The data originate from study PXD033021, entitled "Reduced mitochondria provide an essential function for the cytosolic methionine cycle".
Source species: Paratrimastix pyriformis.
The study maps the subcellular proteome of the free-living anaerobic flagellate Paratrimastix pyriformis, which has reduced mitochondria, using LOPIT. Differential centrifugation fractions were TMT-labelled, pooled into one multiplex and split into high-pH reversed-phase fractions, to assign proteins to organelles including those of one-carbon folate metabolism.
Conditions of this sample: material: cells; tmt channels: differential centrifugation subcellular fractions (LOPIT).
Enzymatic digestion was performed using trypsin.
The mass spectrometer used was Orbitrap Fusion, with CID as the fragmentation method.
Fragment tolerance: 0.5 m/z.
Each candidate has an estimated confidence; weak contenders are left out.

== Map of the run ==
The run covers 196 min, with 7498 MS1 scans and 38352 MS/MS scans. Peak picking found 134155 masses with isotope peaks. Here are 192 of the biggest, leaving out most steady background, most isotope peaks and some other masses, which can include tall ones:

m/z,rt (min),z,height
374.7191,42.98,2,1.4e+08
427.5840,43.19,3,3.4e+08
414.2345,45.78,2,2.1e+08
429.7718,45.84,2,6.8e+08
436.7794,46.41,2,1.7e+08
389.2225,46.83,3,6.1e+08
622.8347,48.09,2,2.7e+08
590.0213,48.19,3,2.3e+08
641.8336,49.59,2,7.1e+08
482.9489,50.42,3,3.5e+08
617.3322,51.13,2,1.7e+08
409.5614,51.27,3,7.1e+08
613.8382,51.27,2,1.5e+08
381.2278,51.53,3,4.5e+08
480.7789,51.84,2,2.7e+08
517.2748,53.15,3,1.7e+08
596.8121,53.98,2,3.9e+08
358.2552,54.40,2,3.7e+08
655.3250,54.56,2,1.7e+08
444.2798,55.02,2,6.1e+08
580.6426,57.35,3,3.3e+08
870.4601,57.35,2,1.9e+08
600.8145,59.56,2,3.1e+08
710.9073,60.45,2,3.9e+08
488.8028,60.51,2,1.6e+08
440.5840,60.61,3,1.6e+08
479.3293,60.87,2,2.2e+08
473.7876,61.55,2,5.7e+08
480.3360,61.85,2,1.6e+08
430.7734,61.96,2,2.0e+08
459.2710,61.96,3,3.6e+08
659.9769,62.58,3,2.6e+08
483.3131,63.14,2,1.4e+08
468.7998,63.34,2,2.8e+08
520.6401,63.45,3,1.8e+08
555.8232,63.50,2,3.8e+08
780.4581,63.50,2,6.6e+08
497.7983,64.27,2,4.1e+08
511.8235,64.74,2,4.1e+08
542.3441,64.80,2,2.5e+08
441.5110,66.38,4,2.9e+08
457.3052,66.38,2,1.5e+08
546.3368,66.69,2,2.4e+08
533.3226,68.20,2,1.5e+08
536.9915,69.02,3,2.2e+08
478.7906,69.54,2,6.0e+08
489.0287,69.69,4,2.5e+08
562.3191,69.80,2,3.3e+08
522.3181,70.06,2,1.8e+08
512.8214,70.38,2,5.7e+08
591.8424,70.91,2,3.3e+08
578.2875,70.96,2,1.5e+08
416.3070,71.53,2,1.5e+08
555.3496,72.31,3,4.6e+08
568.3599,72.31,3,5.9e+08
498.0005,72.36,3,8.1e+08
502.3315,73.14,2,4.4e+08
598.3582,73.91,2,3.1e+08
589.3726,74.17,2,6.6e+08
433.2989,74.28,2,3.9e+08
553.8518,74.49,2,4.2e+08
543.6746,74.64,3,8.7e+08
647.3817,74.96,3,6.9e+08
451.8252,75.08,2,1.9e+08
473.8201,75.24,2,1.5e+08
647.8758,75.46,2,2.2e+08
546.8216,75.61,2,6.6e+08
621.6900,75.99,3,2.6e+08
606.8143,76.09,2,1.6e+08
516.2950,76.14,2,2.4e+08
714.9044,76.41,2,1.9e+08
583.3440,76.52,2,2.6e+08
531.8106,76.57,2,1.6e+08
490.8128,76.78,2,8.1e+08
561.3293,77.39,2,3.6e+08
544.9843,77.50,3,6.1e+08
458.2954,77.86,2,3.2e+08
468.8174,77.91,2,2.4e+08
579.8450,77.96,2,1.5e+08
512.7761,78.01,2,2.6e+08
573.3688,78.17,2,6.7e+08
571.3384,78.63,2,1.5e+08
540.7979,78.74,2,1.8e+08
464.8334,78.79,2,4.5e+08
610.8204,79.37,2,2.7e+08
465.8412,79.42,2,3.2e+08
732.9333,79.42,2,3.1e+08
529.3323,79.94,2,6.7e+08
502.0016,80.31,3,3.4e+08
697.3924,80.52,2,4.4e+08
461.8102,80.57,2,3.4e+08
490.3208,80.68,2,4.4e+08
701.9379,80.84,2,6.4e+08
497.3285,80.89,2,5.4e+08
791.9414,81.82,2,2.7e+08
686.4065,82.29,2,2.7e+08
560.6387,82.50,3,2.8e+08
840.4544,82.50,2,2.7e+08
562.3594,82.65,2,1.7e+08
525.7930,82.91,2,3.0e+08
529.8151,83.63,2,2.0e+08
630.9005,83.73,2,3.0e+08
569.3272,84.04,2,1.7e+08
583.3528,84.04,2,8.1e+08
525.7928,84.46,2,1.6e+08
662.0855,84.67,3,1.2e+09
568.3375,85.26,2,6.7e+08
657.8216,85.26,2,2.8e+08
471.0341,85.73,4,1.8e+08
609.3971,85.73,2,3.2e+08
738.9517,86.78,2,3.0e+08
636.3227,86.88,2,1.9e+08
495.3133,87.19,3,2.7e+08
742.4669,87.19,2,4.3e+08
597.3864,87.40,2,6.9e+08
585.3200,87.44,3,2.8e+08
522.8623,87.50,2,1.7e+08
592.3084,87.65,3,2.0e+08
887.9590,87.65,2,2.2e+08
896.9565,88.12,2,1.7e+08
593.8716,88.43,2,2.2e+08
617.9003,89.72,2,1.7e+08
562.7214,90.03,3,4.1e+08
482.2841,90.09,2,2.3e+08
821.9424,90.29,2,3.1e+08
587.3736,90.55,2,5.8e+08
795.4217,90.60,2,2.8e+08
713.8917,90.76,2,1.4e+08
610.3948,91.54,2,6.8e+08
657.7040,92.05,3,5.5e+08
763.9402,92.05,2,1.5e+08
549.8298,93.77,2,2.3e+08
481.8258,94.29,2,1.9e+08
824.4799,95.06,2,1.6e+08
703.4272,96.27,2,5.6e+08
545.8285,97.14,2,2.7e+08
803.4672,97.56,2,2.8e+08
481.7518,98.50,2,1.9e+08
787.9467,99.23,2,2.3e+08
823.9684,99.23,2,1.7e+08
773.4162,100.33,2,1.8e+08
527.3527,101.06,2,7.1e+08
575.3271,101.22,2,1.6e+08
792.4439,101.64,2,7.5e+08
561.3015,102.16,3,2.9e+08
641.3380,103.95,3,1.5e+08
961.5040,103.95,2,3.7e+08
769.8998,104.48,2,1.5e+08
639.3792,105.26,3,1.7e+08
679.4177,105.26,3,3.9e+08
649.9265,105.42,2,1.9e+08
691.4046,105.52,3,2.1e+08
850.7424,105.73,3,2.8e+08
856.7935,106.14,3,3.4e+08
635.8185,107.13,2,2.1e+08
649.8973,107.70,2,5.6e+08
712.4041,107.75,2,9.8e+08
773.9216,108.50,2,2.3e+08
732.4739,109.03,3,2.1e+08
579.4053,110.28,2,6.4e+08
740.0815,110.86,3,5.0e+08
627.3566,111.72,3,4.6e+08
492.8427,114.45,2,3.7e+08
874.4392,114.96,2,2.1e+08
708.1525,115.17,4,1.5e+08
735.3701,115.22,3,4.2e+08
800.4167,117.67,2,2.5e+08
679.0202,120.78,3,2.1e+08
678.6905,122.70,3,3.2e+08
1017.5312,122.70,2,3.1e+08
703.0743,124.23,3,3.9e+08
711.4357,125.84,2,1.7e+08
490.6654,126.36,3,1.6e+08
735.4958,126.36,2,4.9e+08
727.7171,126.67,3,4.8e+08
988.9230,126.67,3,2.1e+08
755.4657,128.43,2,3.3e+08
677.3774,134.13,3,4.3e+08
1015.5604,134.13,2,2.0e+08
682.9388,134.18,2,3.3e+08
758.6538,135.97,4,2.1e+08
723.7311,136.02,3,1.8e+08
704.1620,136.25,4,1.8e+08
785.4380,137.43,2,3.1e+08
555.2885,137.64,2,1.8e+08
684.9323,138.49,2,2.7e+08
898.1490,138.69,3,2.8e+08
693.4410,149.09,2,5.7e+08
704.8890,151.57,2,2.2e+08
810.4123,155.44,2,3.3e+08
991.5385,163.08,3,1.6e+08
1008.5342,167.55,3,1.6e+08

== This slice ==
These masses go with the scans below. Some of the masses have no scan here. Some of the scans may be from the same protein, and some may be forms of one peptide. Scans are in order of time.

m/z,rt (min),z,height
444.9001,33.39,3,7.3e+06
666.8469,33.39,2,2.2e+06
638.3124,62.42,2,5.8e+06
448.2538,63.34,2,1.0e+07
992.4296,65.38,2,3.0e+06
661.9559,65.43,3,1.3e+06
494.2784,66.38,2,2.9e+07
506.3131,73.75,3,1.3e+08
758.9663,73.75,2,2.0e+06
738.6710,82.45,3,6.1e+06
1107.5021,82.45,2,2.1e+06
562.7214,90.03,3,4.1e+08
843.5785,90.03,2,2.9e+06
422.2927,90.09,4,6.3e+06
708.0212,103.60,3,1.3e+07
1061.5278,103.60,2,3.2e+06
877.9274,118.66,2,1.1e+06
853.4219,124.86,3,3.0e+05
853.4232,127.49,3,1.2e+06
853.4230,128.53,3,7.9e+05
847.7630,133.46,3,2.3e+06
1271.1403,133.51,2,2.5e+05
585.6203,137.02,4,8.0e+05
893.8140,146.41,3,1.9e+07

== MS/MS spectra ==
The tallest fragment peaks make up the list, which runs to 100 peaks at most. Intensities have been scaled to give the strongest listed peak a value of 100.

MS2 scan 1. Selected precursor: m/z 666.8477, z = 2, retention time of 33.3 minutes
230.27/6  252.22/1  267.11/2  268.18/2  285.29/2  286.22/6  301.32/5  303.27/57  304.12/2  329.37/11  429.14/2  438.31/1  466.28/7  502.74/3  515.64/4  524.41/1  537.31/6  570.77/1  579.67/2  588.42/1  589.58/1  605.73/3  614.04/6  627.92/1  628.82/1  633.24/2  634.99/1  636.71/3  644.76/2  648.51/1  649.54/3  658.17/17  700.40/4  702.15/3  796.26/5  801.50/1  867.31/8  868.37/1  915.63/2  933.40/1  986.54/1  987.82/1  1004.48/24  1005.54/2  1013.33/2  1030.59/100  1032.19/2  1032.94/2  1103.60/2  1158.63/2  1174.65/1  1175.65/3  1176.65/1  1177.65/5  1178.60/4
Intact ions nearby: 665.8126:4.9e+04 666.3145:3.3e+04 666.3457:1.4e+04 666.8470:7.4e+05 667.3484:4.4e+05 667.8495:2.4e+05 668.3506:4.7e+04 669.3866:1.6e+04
Peak annotations: 303.27: y_2 +QR, 633.24: y_5 +TND, 796.26: y_6 +Y, 867.31: y_7 +A, 1004.48: y_8 +H, 502.74: y_8^2+, 329.37: b_1 +(tmt)-V, 466.28: b_2 +H, 537.31: b_3 +A, 700.40: b_4 +Y, 915.63: b_6 +TN, 1030.59: b_7 +D, 1158.63: b_8 +Q, 285.29: y_2-H2O, 286.22: y_2-NH3, 301.32: a_1, 658.17: p-H2O^2+, 868.37: y_7 iso1, 1005.54: y_8 iso1
Interpretation: (tmt)-VHAYTNDQR
Estimated confidence: 0.99
Alternative assignments: none
Source protein: Glyceraldehyde-3-phosphate dehydrogenase (GAPDH3, A0SNX1)

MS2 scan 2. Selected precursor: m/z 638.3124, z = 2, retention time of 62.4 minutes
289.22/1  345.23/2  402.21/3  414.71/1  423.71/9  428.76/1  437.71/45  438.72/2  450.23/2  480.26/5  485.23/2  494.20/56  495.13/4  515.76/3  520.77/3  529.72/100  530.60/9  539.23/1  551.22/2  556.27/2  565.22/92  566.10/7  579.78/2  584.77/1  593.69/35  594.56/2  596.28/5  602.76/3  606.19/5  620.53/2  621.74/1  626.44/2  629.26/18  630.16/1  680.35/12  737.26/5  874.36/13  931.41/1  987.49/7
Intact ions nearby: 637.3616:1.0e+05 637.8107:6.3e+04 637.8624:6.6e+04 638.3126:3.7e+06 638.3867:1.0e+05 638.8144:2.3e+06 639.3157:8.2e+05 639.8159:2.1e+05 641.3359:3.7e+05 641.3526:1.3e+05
Peak annotations: 596.28: y_7, 565.22: b_3 +(tmt)-DGY, 680.35: b_4 +D, 737.26: b_5 +G, 987.49: b_7 +HL, 494.20: b_7^2+, 529.72: b_8^2+ +A, 593.69: b_10^2+ +AG, 437.71: y_9^2+ or b_6^2+, 874.36: y_9 or b_6, 629.26: p-H2O^2+, 566.10: b_3 iso1
Interpretation: (tmt)-DGYDGHLAAGA
Estimated confidence: 0.99
Alternative assignments: none
Source protein: Glyceraldehyde-3-phosphate dehydrogenase (GAPDH3, A0SNX1)

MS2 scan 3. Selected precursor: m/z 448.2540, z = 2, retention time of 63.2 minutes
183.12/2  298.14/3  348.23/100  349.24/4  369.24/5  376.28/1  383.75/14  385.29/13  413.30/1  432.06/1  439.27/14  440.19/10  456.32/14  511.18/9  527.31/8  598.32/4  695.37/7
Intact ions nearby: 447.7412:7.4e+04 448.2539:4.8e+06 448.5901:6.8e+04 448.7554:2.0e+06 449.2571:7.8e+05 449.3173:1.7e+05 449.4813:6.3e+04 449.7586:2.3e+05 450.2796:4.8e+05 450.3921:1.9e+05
Peak annotations: 385.29: y_3 +PIR, 456.32: y_4 +A, 527.31: y_5 +A, 598.32: y_6 +A, 695.37: y_7 +P, 348.23: y_7^2+, 383.75: y_8^2+ +A, 298.14: b_3 +(ac)-SAP, 369.24: b_4 +A, 511.18: b_6 +AA, 183.12: b_2-H2O
Interpretation: (ac)-SAPAAAPIR
Estimated confidence: 0.99
Alternative assignments: none
Source protein: Glyceraldehyde-3-phosphate dehydrogenase (GAPDH3, A0SNX1)

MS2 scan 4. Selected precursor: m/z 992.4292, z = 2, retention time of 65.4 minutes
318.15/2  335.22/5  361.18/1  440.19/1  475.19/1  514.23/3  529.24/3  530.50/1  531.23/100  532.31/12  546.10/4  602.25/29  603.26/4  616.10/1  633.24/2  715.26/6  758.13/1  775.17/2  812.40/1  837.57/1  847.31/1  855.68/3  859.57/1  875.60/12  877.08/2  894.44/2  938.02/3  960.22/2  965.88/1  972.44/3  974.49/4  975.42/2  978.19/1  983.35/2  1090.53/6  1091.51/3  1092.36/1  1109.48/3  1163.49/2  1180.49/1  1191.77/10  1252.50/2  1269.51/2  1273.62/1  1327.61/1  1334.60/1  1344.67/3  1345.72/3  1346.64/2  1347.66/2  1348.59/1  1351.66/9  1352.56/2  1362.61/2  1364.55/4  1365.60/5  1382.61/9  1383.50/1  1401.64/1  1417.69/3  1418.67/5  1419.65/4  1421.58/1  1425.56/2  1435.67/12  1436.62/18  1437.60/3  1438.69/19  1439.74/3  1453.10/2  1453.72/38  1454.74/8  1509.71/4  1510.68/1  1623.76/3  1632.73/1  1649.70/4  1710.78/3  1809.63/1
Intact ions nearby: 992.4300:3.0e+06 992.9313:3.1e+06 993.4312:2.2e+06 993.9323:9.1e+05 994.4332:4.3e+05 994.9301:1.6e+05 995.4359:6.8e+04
Peak annotations: 335.22: y_2 +C(cam)R, 531.23: y_4 +PV, 602.25: y_5 +A, 715.26: y_6 +L, 875.60: y_7 +C(cam), 1090.53: y_9 +TN, 1191.77: y_10 +T, 1351.66: y_11 +C(cam), 1438.69: y_12 +S, 1509.71: y_13 +A, 1623.76: y_14 +N, 1710.78: y_15 +S, 1109.48: b_10, 1269.51: b_11 +C(cam), 1382.61: b_12 +L, 1453.72: b_13 +A, 1649.70: b_15 +PV, 514.23: y_4-NH3, 972.44: y_8-NH3, 529.24: b_5-NH3, 1252.50: b_11-NH3, 1364.55: b_12-H2O, 1365.60: b_12-NH3, 1435.67: b_13-H2O, 1436.62: b_13-NH3, 532.31: y_4 iso1, 603.26: y_5 iso1, 1352.56: y_11 iso1, 1383.50: b_12 iso1, 1437.60: b_13-NH3 iso1, 1439.74: y_12 iso1, 1454.74: b_13 iso1, 1510.68: y_13 iso1
Interpretation: C(cam)ISNASC(cam)TTNC(cam)LAPVC(cam)R
Estimated confidence: 0.99
Alternative assignments: none
Source protein: Glyceraldehyde-3-phosphate dehydrogenase (GAPDH3, A0SNX1)

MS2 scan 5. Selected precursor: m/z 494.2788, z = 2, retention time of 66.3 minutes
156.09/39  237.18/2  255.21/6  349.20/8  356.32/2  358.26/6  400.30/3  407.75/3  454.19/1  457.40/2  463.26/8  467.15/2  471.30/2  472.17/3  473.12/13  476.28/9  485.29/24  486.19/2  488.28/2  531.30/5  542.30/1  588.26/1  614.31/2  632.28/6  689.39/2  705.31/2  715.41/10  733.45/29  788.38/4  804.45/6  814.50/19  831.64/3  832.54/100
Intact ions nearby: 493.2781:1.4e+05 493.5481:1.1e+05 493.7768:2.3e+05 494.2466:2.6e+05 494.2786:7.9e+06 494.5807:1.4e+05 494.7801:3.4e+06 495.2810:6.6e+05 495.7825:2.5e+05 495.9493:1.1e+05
Peak annotations: 156.09: y_1 +H, 255.21: y_2 +V, 356.32: y_3 +T, 400.30: b_2 +(tmt)-GL, 531.30: b_3 +M, 632.28: b_4 +T, 733.45: b_5 +T, 832.54: b_6 +V, 237.18: y_2-H2O, 614.31: b_4-H2O, 715.41: b_5-H2O, 814.50: b_6-H2O, 804.45: a_6, 485.29: p-H2O^2+
Interpretation: (tmt)-GLMTTVH
Estimated confidence: 0.99
Alternative assignments: none
Source protein: Glyceraldehyde-3-phosphate dehydrogenase (GAPDH3, A0SNX1)

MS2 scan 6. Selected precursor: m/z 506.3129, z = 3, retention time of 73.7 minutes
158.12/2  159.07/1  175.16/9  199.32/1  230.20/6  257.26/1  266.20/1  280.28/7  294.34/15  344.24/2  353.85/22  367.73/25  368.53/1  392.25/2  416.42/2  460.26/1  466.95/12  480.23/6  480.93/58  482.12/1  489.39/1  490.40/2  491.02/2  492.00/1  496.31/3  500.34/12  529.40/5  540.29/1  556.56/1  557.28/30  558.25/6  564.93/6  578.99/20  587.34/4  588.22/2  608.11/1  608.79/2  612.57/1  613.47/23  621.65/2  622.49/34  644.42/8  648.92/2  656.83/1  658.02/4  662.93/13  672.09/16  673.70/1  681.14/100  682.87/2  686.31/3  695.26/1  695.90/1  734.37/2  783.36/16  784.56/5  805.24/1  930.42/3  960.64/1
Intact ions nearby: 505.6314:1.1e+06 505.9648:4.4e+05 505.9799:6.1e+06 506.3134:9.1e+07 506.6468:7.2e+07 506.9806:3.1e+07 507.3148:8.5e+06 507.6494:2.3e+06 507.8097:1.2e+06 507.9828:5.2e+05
Peak annotations: 175.16: y_1 +R, 557.28: y_5, 686.31: y_6 +E, 783.36: y_7 +P, 930.42: y_8 +F, 587.34: b_1 +(tmt)-K(tmt), 294.34: b_1^2+, 734.37: b_2 +F, 367.73: b_2^2+, 480.93: b_4^2+ +PE, 529.40: b_5^2+ +P, 578.99: b_6^2+ +V, 622.49: b_7^2+ +S, 672.09: b_8^2+ +V, 613.47: b_7-H2O^2+, 662.93: b_8-H2O^2+, 500.34: p-H2O^3+, 558.25: y_5 iso1, 588.22: b_1 iso1, 784.56: y_7 iso1
Interpretation: (tmt)-K(tmt)FPEPVSVR
Estimated confidence: 0.99
Alternative assignments: none
Source protein: Glyceraldehyde-3-phosphate dehydrogenase (GAPDH3, A0SNX1)

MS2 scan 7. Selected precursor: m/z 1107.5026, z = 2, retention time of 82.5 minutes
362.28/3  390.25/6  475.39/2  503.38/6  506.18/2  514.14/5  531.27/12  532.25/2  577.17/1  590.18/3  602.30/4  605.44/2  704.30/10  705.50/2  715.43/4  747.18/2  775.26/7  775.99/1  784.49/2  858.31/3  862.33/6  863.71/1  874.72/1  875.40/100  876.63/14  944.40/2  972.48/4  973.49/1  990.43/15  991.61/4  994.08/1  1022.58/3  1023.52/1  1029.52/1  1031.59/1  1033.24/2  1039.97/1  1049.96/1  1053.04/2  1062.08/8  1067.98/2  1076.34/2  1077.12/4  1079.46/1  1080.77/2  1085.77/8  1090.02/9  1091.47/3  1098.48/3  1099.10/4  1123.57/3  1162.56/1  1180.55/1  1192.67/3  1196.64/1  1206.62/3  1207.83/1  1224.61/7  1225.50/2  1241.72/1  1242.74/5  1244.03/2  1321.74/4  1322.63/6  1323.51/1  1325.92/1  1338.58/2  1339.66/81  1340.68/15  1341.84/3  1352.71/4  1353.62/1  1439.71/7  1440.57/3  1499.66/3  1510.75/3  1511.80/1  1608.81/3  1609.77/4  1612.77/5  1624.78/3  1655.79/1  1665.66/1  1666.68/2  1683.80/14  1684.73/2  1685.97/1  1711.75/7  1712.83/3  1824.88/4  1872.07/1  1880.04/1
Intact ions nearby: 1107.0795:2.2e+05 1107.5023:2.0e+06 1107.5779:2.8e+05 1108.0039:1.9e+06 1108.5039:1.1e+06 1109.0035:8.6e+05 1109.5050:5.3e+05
Relative to scan 4, the neutral mass is about 230.15 Da heavier. Shared peaks include that scan's y_4, y_5, y_6 and y_7. Shifted by that mass: that scan's b_10 to 1339.66, b_11 to 1499.66, b_12 to 1612.77, b_13 to 1683.80.
Peak annotations: 531.27: y_4, 602.30: y_5 +A, 715.43: y_6 +L, 875.40: y_7 +C(cam), 990.43: y_8 +N(deam), 1091.47: y_9 +T, 1192.67: y_10 +T, 1352.71: y_11 +C(cam), 1439.71: y_12 +S, 1510.75: y_13 +A, 1624.78: y_14 +N, 1711.75: y_15 +S, 1824.88: y_16 +I, 390.25: b_1 +(tmt)-C(cam), 503.38: b_2 +I, 704.30: b_4 +SN, 862.33: b_6 +AS, 1022.58: b_7 +C(cam), 1123.57: b_8 +T, 1224.61: b_9 +T, 1339.66: b_10 +N(deam), 1499.66: b_11 +C(cam), 1612.77: b_12 +L, 1683.80: b_13 +A, 972.48: y_8-H2O, 1206.62: b_9-H2O, 1321.74: b_10-H2O, 1322.63: b_10-NH3, 362.28: a_1, 475.39: a_2, 532.25: y_4 iso1, 991.61: y_8 iso1, 1023.52: b_7 iso1, 1225.50: b_9 iso1, 1323.51: b_10-NH3 iso1, 1340.68: b_10 iso1, 1353.62: y_11 iso1, 1440.57: y_12 iso1, 1511.80: y_13 iso1, 1684.73: b_13 iso1, 1712.83: y_15 iso1
Interpretation: (tmt)-C(cam)ISNASC(cam)TTN(deam)C(cam)LAPVC(cam)R
Estimated confidence: 0.99
Alternative assignments: none
Source protein: Glyceraldehyde-3-phosphate dehydrogenase (GAPDH3, A0SNX1)

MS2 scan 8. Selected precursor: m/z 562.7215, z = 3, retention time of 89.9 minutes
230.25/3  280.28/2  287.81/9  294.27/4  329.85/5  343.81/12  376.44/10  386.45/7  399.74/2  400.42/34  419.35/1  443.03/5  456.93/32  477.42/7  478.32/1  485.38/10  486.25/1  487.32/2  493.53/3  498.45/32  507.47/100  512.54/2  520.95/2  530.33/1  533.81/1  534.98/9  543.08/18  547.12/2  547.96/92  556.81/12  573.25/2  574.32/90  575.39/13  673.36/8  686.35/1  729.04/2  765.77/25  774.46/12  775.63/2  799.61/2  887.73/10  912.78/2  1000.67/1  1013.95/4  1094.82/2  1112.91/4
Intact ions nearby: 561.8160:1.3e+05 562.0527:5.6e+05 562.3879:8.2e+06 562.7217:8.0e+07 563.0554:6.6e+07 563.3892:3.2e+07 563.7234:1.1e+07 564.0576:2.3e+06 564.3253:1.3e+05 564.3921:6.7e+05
Peak annotations: 376.44: y_1 +K(tmt), 477.42: y_2 +T, 574.32: y_3 +P, 287.81: y_3^2+, 673.36: y_4 +V, 774.46: y_5 +T, 887.73: y_6 +I, 1000.67: y_7 +I, 294.27: b_1^2+ +(tmt)-K(tmt), 343.81: b_2^2+ +V, 400.42: b_3^2+ +I, 912.78: b_4 +I, 456.93: b_4^2+, 1013.95: b_5 +T, 507.47: b_5^2+, 1112.91: b_6 +V, 498.45: b_5-H2O^2+, 547.96: b_6-H2O^2+, 478.32: y_2 iso1, 575.39: y_3 iso1, 775.63: y_5 iso1
Interpretation: (tmt)-K(tmt)VIITVPTK(tmt)
Estimated confidence: 0.99
Alternative assignments: none
Source protein: Glyceraldehyde-3-phosphate dehydrogenase (GAPDH3, A0SNX1)

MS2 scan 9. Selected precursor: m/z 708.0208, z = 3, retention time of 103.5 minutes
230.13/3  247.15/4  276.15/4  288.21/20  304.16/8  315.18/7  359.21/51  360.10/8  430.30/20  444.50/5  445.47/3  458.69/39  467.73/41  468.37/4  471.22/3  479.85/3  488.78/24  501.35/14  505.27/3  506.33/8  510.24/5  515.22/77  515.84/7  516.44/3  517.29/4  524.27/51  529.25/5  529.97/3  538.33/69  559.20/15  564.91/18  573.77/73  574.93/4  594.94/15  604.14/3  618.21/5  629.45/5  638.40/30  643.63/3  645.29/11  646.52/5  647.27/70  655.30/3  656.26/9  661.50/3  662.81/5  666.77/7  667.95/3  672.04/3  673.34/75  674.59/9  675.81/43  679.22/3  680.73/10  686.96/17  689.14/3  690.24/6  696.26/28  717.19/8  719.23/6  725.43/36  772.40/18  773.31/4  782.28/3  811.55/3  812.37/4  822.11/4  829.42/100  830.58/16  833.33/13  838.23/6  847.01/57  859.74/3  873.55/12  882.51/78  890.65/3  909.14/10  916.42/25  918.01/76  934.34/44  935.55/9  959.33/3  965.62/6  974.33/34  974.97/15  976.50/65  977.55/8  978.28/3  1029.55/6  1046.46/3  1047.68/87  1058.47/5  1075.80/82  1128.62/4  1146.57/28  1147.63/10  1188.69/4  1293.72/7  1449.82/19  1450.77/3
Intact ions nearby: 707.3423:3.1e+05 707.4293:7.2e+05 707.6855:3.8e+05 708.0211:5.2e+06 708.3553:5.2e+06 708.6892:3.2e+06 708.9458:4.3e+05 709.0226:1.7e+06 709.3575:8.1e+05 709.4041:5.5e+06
Peak annotations: 288.21: y_2 +LR, 359.21: y_3 +A, 430.30: y_4 +A, 559.20: y_5 +E, 673.34: y_6 +N, 772.40: y_7 +V, 829.42: y_8 +G, 976.50: y_9 +M(ox), 488.78: y_9^2+, 538.33: y_10^2+ +V, 1188.69: y_11 +I, 594.94: y_11^2+, 645.29: y_12^2+ +T, 719.23: b_4, 833.33: b_5 +N, 934.34: b_6 +T, 467.73: b_6^2+, 524.27: b_7^2+ +I, 1146.57: b_8 +V, 573.77: b_8^2+, 1293.72: b_9 +M(ox), 647.27: b_9^2+, 675.81: b_10^2+ +G, 1449.82: b_11 +V, 725.43: b_11^2+, 847.01: b_13^2+ +NE, 882.51: b_14^2+ +A, 918.01: b_15^2+ +A, 974.33: b_16^2+ +L, 655.30: y_6-H2O, 656.26: y_6-NH3, 812.37: y_8-NH3, 1058.47: y_10-NH3, 916.42: b_6-H2O, 1029.55: b_7-H2O, 564.91: b_8-H2O^2+, 638.40: b_9-H2O^2+, 666.77: b_10-H2O^2+, 873.55: b_14-H2O^2+, 909.14: b_15-H2O^2+, 360.10: y_3 iso1, 830.58: y_8 iso1, 977.55: y_9 iso1, 1147.63: b_8 iso1, 1450.77: b_11 iso1
Interpretation: (tmt)-DVC(cam)DNTIVM(ox)GVNEAALR
Estimated confidence: 0.99
Alternative assignments: none
Source protein: Glyceraldehyde-3-phosphate dehydrogenase (GAPDH3, A0SNX1)

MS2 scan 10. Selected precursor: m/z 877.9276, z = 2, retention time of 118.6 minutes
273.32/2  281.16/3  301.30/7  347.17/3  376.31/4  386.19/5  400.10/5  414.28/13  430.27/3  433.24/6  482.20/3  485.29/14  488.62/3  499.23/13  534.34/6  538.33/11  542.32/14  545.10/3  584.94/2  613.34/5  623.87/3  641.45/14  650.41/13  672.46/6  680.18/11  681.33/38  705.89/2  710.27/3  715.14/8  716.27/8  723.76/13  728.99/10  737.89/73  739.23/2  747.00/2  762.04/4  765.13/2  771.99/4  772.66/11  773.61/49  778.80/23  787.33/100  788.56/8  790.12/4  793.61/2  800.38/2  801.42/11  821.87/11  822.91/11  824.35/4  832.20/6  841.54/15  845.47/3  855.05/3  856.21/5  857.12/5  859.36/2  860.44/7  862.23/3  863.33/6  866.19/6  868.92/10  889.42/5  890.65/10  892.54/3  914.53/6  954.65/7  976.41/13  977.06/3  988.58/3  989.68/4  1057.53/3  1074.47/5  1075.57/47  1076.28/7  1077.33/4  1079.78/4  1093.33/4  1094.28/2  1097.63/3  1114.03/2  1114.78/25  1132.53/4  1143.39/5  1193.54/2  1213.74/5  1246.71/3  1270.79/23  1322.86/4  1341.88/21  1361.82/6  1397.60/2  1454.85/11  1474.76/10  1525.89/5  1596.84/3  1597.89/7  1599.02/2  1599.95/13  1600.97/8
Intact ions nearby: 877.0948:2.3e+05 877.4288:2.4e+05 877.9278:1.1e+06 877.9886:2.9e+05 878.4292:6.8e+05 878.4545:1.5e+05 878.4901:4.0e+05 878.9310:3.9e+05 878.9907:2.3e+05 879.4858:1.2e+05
Peak annotations: 281.16: y_2 +VY, 680.18: y_6, 892.54: y_8 +LV, 430.27: b_2 +(tmt)-EA, 545.10: b_3 +D, 716.27: b_5 +GN, 863.33: b_6 +M(ox), 976.41: b_7 +L, 1075.57: b_8 +V, 1132.53: b_9 +G, 1246.71: b_10 +N, 1474.76: b_12 +DI, 1193.54: y_11-NH3, 845.47: b_6-H2O, 1057.53: b_8-H2O, 868.92: p-H2O^2+
Interpretation: (tmt)-EADGNM(ox)LVGNDIVY
Estimated confidence: 0.90
Alternative assignments: none
Source protein: Glyceraldehyde-3-phosphate dehydrogenase (GAPDH3, A0SNX1)

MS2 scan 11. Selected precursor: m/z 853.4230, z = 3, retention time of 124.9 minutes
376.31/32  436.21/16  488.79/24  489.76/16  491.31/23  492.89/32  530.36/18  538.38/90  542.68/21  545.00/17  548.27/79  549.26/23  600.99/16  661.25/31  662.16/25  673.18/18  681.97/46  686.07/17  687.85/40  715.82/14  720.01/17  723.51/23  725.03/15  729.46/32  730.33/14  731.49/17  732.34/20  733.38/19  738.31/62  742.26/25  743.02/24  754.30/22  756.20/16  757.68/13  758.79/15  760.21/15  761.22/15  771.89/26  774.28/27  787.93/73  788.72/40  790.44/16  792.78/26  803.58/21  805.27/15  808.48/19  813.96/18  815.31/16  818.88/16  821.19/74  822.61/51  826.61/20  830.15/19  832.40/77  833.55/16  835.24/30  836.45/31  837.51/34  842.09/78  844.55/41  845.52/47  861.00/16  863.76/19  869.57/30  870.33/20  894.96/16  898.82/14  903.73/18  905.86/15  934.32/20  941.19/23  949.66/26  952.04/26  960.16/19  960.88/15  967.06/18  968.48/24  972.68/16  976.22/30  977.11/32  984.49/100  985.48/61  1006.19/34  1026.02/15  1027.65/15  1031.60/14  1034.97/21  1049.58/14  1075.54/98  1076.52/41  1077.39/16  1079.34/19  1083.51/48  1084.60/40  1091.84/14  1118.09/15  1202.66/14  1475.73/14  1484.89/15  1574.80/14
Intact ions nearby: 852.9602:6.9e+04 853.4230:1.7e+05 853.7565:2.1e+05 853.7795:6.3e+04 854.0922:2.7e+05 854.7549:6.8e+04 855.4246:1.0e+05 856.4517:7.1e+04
Peak annotations: 376.31: y_1 +K(tmt), 491.31: y_2 +D, 548.27: y_3 +G, 661.25: y_4 +L, 984.49: y_6 +YC(cam), 492.89: y_6^2+, 1083.51: y_7 +V, 742.26: y_11^2+, 1075.54: b_8, 681.97: b_11^2+ +GN(deam)D, 1475.73: b_12 +I, 738.31: b_12^2+, 1574.80: b_13 +V, 787.93: b_13^2+, 869.57: b_14^2+ +Y, 949.66: b_15^2+ +C(cam), 1006.19: b_16^2+ +L, 1034.97: b_17^2+ +G, 729.46: b_12-H2O^2+, 549.26: y_3 iso1, 985.48: y_6 iso1, 1076.52: b_8 iso1, 1084.60: y_7 iso1
Interpretation: (tmt)-EADGNM(ox)LVGN(deam)DIVYC(cam)LGDK(tmt)
Estimated confidence: 0.85
Alternative assignments: (tmt)-EADGN(deam)M(ox)LVGNDIVYC(cam)LGDK(tmt) (confidence 0.05)
Too few site-determining ions to place the modification firmly.
Source protein: Glyceraldehyde-3-phosphate dehydrogenase (GAPDH3, A0SNX1)

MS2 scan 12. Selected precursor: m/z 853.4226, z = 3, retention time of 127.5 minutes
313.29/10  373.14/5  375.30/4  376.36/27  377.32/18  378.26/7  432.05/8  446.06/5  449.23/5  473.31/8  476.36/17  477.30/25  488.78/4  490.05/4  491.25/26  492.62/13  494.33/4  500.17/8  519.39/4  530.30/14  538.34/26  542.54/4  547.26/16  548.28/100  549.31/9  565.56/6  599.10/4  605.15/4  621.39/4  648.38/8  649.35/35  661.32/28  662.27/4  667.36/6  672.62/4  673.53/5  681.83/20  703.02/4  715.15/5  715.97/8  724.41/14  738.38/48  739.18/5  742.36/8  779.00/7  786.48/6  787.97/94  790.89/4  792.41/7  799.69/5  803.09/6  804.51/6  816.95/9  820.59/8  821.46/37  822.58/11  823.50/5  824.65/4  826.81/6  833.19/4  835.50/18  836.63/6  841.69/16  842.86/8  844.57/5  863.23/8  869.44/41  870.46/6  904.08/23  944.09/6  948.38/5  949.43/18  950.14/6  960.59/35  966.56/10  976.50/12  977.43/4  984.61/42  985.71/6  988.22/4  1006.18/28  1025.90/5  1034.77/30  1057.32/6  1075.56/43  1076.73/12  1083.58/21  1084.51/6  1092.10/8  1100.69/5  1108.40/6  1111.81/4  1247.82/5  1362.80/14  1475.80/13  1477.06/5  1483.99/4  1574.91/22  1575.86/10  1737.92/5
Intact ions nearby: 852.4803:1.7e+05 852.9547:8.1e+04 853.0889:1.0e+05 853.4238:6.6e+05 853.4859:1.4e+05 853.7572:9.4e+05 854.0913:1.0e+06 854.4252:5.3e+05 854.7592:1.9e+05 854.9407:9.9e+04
The same precursor as scan 11, but 3 min later. Shared peaks include scan 11's b_17^2+, y_1, y_2, y_3, y_4, y_6, y_7 and y_11^2+.
Peak annotations: 376.36: y_1 +K(tmt), 491.25: y_2 +D, 548.28: y_3 +G, 661.32: y_4 +L, 821.46: y_5 +C(cam), 984.61: y_6 +Y, 1083.58: y_7 +V, 742.36: y_11^2+, 1100.69: y_18^2+, 863.23: b_6, 976.50: b_7 +L, 1075.56: b_8 +V, 538.34: b_8^2+, 1362.80: b_11 +GN(deam)D, 681.83: b_11^2+, 1475.80: b_12 +I, 738.38: b_12^2+, 1574.91: b_13 +V, 787.97: b_13^2+, 1737.92: b_14 +Y, 869.44: b_14^2+, 949.43: b_15^2+ +C(cam), 1006.18: b_16^2+ +L, 1034.77: b_17^2+ +G, 473.31: y_2-H2O, 530.30: y_3-H2O, 804.51: y_5-NH3, 966.56: y_6-H2O, 835.50: a_6, 549.31: y_3 iso1, 662.27: y_4 iso1, 822.58: y_5 iso1, 977.43: b_7 iso1, 985.71: y_6 iso1, 1076.73: b_8 iso1, 1084.51: y_7 iso1, 1575.86: b_13 iso1
Interpretation: (tmt)-EADGNM(ox)LVGN(deam)DIVYC(cam)LGDK(tmt)
Estimated confidence: 0.95
Alternative assignments: none
Source protein: Glyceraldehyde-3-phosphate dehydrogenase (GAPDH3, A0SNX1)

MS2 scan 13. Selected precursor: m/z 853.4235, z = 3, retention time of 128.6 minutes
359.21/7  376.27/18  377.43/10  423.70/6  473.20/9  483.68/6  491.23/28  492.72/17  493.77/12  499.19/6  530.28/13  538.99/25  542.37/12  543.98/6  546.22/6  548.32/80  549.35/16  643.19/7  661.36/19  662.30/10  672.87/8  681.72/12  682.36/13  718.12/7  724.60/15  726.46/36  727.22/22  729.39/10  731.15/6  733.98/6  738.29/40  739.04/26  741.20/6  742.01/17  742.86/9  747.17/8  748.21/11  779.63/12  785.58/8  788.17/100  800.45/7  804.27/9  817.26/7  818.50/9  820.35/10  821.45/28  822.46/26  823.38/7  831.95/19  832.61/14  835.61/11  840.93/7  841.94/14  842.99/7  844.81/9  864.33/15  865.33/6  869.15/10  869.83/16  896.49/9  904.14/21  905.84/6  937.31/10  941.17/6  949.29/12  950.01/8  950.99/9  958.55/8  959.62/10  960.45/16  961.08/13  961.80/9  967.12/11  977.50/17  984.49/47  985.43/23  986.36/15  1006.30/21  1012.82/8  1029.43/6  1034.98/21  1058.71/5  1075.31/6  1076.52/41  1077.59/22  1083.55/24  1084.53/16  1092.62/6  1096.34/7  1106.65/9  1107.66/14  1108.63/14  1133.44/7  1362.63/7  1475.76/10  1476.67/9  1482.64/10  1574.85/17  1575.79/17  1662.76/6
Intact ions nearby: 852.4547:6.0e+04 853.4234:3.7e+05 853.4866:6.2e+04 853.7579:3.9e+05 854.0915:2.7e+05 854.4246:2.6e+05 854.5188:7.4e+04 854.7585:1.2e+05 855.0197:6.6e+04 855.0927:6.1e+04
The same precursor as scan 11, but 4 min later. A modification may sit on another residue here, which would move the fragments between the two sites. Shared peaks include that scan's y_1, y_2, y_3, y_4, y_6, y_6^2+, y_7 and y_11^2+.
Peak annotations: 376.27: y_1 +K(tmt), 491.23: y_2 +D, 548.32: y_3 +G, 661.36: y_4 +L, 821.45: y_5 +C(cam), 984.49: y_6 +Y, 492.72: y_6^2+, 1083.55: y_7 +V, 542.37: y_7^2+, 1482.64: y_11, 742.01: y_11^2+, 864.33: b_6, 977.50: b_7 +L, 1076.52: b_8 +V, 1133.44: b_9 +G, 1362.63: b_11 +ND, 681.72: b_11^2+, 1475.76: b_12 +I, 738.29: b_12^2+, 1574.85: b_13 +V, 788.17: b_13^2+, 1006.30: b_16^2+ +YC(cam)L, 1034.98: b_17^2+ +G, 530.28: y_3-H2O, 960.45: b_7-NH3, 672.87: b_11-H2O^2+, 729.39: b_12-H2O^2+, 549.35: y_3 iso1, 662.30: y_4 iso1, 865.33: b_6 iso1, 985.43: y_6 iso1, 1077.59: b_8 iso1, 1084.53: y_7 iso1, 1476.67: b_12 iso1, 1575.79: b_13 iso1
Interpretation: (tmt)-EADGN(deam)M(ox)LVGNDIVYC(cam)LGDK(tmt)
Estimated confidence: 0.85
Alternative assignments: none
Source protein: Glyceraldehyde-3-phosphate dehydrogenase (GAPDH3, A0SNX1)

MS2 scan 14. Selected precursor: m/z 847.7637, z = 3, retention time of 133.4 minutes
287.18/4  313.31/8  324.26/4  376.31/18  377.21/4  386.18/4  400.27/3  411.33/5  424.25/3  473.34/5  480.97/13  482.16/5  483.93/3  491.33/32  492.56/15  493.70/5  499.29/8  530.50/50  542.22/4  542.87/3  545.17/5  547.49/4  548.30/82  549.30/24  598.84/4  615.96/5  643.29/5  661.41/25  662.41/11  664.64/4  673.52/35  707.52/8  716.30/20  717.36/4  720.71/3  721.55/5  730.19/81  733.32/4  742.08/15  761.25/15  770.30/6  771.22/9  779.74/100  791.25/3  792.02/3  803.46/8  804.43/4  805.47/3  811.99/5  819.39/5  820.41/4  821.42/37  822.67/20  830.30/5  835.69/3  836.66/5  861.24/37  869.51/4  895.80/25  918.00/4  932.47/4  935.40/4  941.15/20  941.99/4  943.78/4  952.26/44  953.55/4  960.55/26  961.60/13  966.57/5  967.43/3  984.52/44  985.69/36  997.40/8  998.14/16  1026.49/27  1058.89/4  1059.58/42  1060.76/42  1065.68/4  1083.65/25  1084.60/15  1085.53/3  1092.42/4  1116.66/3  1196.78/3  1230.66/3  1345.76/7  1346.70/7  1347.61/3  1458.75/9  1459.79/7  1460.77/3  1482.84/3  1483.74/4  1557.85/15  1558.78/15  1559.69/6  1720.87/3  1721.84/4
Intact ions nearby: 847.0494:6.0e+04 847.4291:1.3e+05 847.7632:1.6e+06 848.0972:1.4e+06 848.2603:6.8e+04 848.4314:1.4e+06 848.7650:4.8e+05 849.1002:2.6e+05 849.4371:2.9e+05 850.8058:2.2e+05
Compared with scan 12, the neutral mass is about 16.98 Da lighter. The peaks in common include that scan's y_1, y_2, y_3, y_4, y_5, y_6 and y_11^2+. Shifted by that mass, divided by the ion's charge: scan 12's b_11 to 1345.76, b_11^2+ to 673.52, b_12 to 1458.75, b_12^2+ to 730.19, b_13 to 1557.85.
Peak annotations: 376.31: y_1 +K(tmt), 491.33: y_2 +D, 548.30: y_3 +G, 661.41: y_4 +L, 821.42: y_5 +C(cam), 411.33: y_5^2+, 984.52: y_6 +Y, 1196.78: y_8 +IV, 598.84: y_8^2+, 1482.84: y_11 +GND, 742.08: y_11^2+, 716.30: b_5, 960.55: b_7 +ML, 480.97: b_7^2+, 1059.58: b_8 +V, 530.50: b_8^2+, 1116.66: b_9 +G, 1230.66: b_10 +N, 615.96: b_10^2+, 1345.76: b_11 +D, 673.52: b_11^2+, 1458.75: b_12 +I, 730.19: b_12^2+, 1557.85: b_13 +V, 779.74: b_13^2+, 1720.87: b_14 +Y, 861.24: b_14^2+, 941.15: b_15^2+ +C(cam), 1026.49: b_17^2+ +LG, 473.34: y_2-H2O, 803.46: y_5-H2O, 966.57: y_6-H2O, 819.39: a_6, 1083.65: y_7 or b_18^2+, 377.21: y_1 iso1, 549.30: y_3 iso1, 662.41: y_4 iso1, 717.36: b_5 iso1, 961.60: b_7 iso1, 967.43: y_6-H2O iso1, 1346.70: b_11 iso1, 1459.79: b_12 iso1, 1483.74: y_11 iso1, 1558.78: b_13 iso1, 1721.84: b_14 iso1
Interpretation: (tmt)-EADGNMLVGNDIVYC(cam)LGDK(tmt)
Estimated confidence: 0.99
Alternative assignments: none
Source protein: Glyceraldehyde-3-phosphate dehydrogenase (GAPDH3, A0SNX1)

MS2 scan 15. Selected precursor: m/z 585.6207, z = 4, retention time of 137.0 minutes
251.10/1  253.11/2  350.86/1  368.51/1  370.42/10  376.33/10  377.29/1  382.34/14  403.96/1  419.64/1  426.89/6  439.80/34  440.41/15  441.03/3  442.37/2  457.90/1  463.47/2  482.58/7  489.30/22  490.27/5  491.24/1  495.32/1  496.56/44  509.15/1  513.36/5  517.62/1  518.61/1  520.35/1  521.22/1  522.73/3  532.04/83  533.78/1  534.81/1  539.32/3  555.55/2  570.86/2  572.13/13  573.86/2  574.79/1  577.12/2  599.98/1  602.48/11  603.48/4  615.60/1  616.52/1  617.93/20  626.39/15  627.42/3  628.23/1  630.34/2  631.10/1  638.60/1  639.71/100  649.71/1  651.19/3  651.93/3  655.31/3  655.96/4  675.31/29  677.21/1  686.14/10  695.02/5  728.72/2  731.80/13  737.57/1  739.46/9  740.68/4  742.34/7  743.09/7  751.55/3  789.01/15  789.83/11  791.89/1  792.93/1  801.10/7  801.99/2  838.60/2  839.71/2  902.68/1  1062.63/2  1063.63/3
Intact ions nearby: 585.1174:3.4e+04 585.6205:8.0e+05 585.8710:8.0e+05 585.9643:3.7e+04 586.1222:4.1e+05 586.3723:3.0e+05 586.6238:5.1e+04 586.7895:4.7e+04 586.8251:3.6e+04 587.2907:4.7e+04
Peak annotations: 376.33: y_1 +K(tmt), 489.30: y_2 +L, 602.48: y_3 +L, 739.46: y_4 +H, 370.42: y_4^2+, 555.55: y_8^2+, 639.71: y_10^2+ +PA, 675.31: y_11^2+ +A, 731.80: y_12^2+ +L, 789.01: y_13^2+ +D, 572.13: y_14^3+ +H, 513.36: b_3 +(tmt)-IVA, 626.39: b_4 +I, 382.34: b_5^2+ +H, 439.80: b_6^2+ +D, 496.56: b_7^2+ +L, 1062.63: b_8 +A, 532.04: b_8^2+, 695.02: b_12^2+, 751.55: b_13^2+ +L, 801.10: b_14^2+ +V, 617.93: b_16^3+ +HL, 630.34: y_10-H2O^2+, 686.14: b_12-H2O^2+, 377.29: y_1 iso1, 490.27: y_2 iso1, 603.48: y_3 iso1, 627.42: b_4 iso1
Interpretation: (tmt)-IVAIHDLAPAASLVHLLK(tmt)
Estimated confidence: 0.99
Alternative assignments: none
Source protein: Glyceraldehyde-3-phosphate dehydrogenase (GAPDH3, A0SNX1)

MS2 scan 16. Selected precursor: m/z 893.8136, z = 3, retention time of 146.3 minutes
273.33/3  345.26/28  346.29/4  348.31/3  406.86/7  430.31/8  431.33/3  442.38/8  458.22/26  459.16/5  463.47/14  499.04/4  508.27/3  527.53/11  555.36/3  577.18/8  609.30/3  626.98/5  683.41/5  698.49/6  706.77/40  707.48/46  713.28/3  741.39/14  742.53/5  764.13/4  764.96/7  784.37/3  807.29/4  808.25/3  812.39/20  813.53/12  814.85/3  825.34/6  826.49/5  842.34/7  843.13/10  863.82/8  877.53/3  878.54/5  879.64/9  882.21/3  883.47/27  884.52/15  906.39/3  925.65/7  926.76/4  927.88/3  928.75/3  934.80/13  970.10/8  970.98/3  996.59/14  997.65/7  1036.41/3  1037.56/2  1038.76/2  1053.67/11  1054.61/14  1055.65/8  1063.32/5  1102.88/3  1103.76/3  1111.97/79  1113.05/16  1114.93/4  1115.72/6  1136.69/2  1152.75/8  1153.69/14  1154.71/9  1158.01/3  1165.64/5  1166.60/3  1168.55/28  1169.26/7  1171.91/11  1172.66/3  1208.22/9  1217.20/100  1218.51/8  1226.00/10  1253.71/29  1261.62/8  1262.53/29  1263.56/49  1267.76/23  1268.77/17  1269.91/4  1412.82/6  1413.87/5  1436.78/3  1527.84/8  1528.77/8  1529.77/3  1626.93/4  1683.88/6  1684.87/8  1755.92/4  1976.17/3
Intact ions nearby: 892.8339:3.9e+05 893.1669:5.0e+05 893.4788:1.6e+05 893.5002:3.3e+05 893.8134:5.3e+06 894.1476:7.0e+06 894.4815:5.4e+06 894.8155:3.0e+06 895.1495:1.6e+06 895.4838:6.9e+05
Peak annotations: 345.26: b_1 +(tmt)-D, 458.22: b_2 +L, 555.36: b_3 +P, 741.39: b_4 +W, 812.39: b_5 +A, 883.47: b_6 +A, 996.59: b_7 +L, 1053.67: b_8 +G, 527.53: b_8^2+, 1152.75: b_9 +V, 1267.76: b_10 +D, 430.31: a_2, 459.16: b_2 iso1, 742.53: b_4 iso1, 884.52: b_6 iso1, 997.65: b_7 iso1, 1268.77: b_10 iso1
Interpretation: (tmt)-DLPWAALGVDC(cam)VVESTGIYRAR with an M+2 precursor
Estimated confidence: 0.65
Alternative assignments: none
Source protein: Glyceraldehyde-3-phosphate dehydrogenase (GAPDH3, A0SNX1), if the peptide is right

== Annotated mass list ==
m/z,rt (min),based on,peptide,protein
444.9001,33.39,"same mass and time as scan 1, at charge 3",(tmt)-VHAYTNDQR,GAPDH3
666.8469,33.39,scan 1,(tmt)-VHAYTNDQR,GAPDH3
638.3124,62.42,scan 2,(tmt)-DGYDGHLAAGA,GAPDH3
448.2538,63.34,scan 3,(ac)-SAPAAAPIR,GAPDH3
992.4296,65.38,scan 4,C(cam)ISNASC(cam)TTNC(cam)LAPVC(cam)R,GAPDH3
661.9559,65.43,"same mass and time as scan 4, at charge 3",C(cam)ISNASC(cam)TTNC(cam)LAPVC(cam)R,GAPDH3
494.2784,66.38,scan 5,(tmt)-GLMTTVH,GAPDH3
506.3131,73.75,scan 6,(tmt)-K(tmt)FPEPVSVR,GAPDH3
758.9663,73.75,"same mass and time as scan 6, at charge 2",(tmt)-K(tmt)FPEPVSVR,GAPDH3
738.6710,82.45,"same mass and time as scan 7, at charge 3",(tmt)-C(cam)ISNASC(cam)TTN(deam)C(cam)LAPVC(cam)R,GAPDH3
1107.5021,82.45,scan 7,(tmt)-C(cam)ISNASC(cam)TTN(deam)C(cam)LAPVC(cam)R,GAPDH3
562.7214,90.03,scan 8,(tmt)-K(tmt)VIITVPTK(tmt),GAPDH3
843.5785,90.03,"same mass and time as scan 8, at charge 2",(tmt)-K(tmt)VIITVPTK(tmt),GAPDH3
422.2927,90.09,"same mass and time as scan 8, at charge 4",(tmt)-K(tmt)VIITVPTK(tmt),GAPDH3
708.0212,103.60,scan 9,(tmt)-DVC(cam)DNTIVM(ox)GVNEAALR,GAPDH3
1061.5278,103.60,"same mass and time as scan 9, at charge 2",(tmt)-DVC(cam)DNTIVM(ox)GVNEAALR,GAPDH3
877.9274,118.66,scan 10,(tmt)-EADGNM(ox)LVGNDIVY,GAPDH3
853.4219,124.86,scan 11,(tmt)-EADGNM(ox)LVGN(deam)DIVYC(cam)LGDK(tmt) (site uncertain),GAPDH3
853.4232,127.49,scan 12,(tmt)-EADGNM(ox)LVGN(deam)DIVYC(cam)LGDK(tmt),GAPDH3
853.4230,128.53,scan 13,(tmt)-EADGN(deam)M(ox)LVGNDIVYC(cam)LGDK(tmt),GAPDH3
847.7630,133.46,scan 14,(tmt)-EADGNMLVGNDIVYC(cam)LGDK(tmt),GAPDH3
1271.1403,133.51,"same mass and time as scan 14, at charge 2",(tmt)-EADGNMLVGNDIVYC(cam)LGDK(tmt),GAPDH3
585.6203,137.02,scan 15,(tmt)-IVAIHDLAPAASLVHLLK(tmt),GAPDH3
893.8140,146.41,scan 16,(tmt)-DLPWAALGVDC(cam)VVESTGIYRAR with an M+2 precursor (uncertain),"GAPDH3, if the peptide is right"

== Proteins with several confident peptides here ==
- Scans 1, 2, 3, 4, 5, 6, 7, 8, 9, 10, 11, 12, 13, 14 and 15: 11 peptides of Glyceraldehyde-3-phosphate dehydrogenase (GAPDH3, A0SNX1). These scans cover residues 2-10, 36-53, 60-87, 119-129, 131-156, 161-177 and 188-201 of its 351 residues. Scan 16 may belong here too.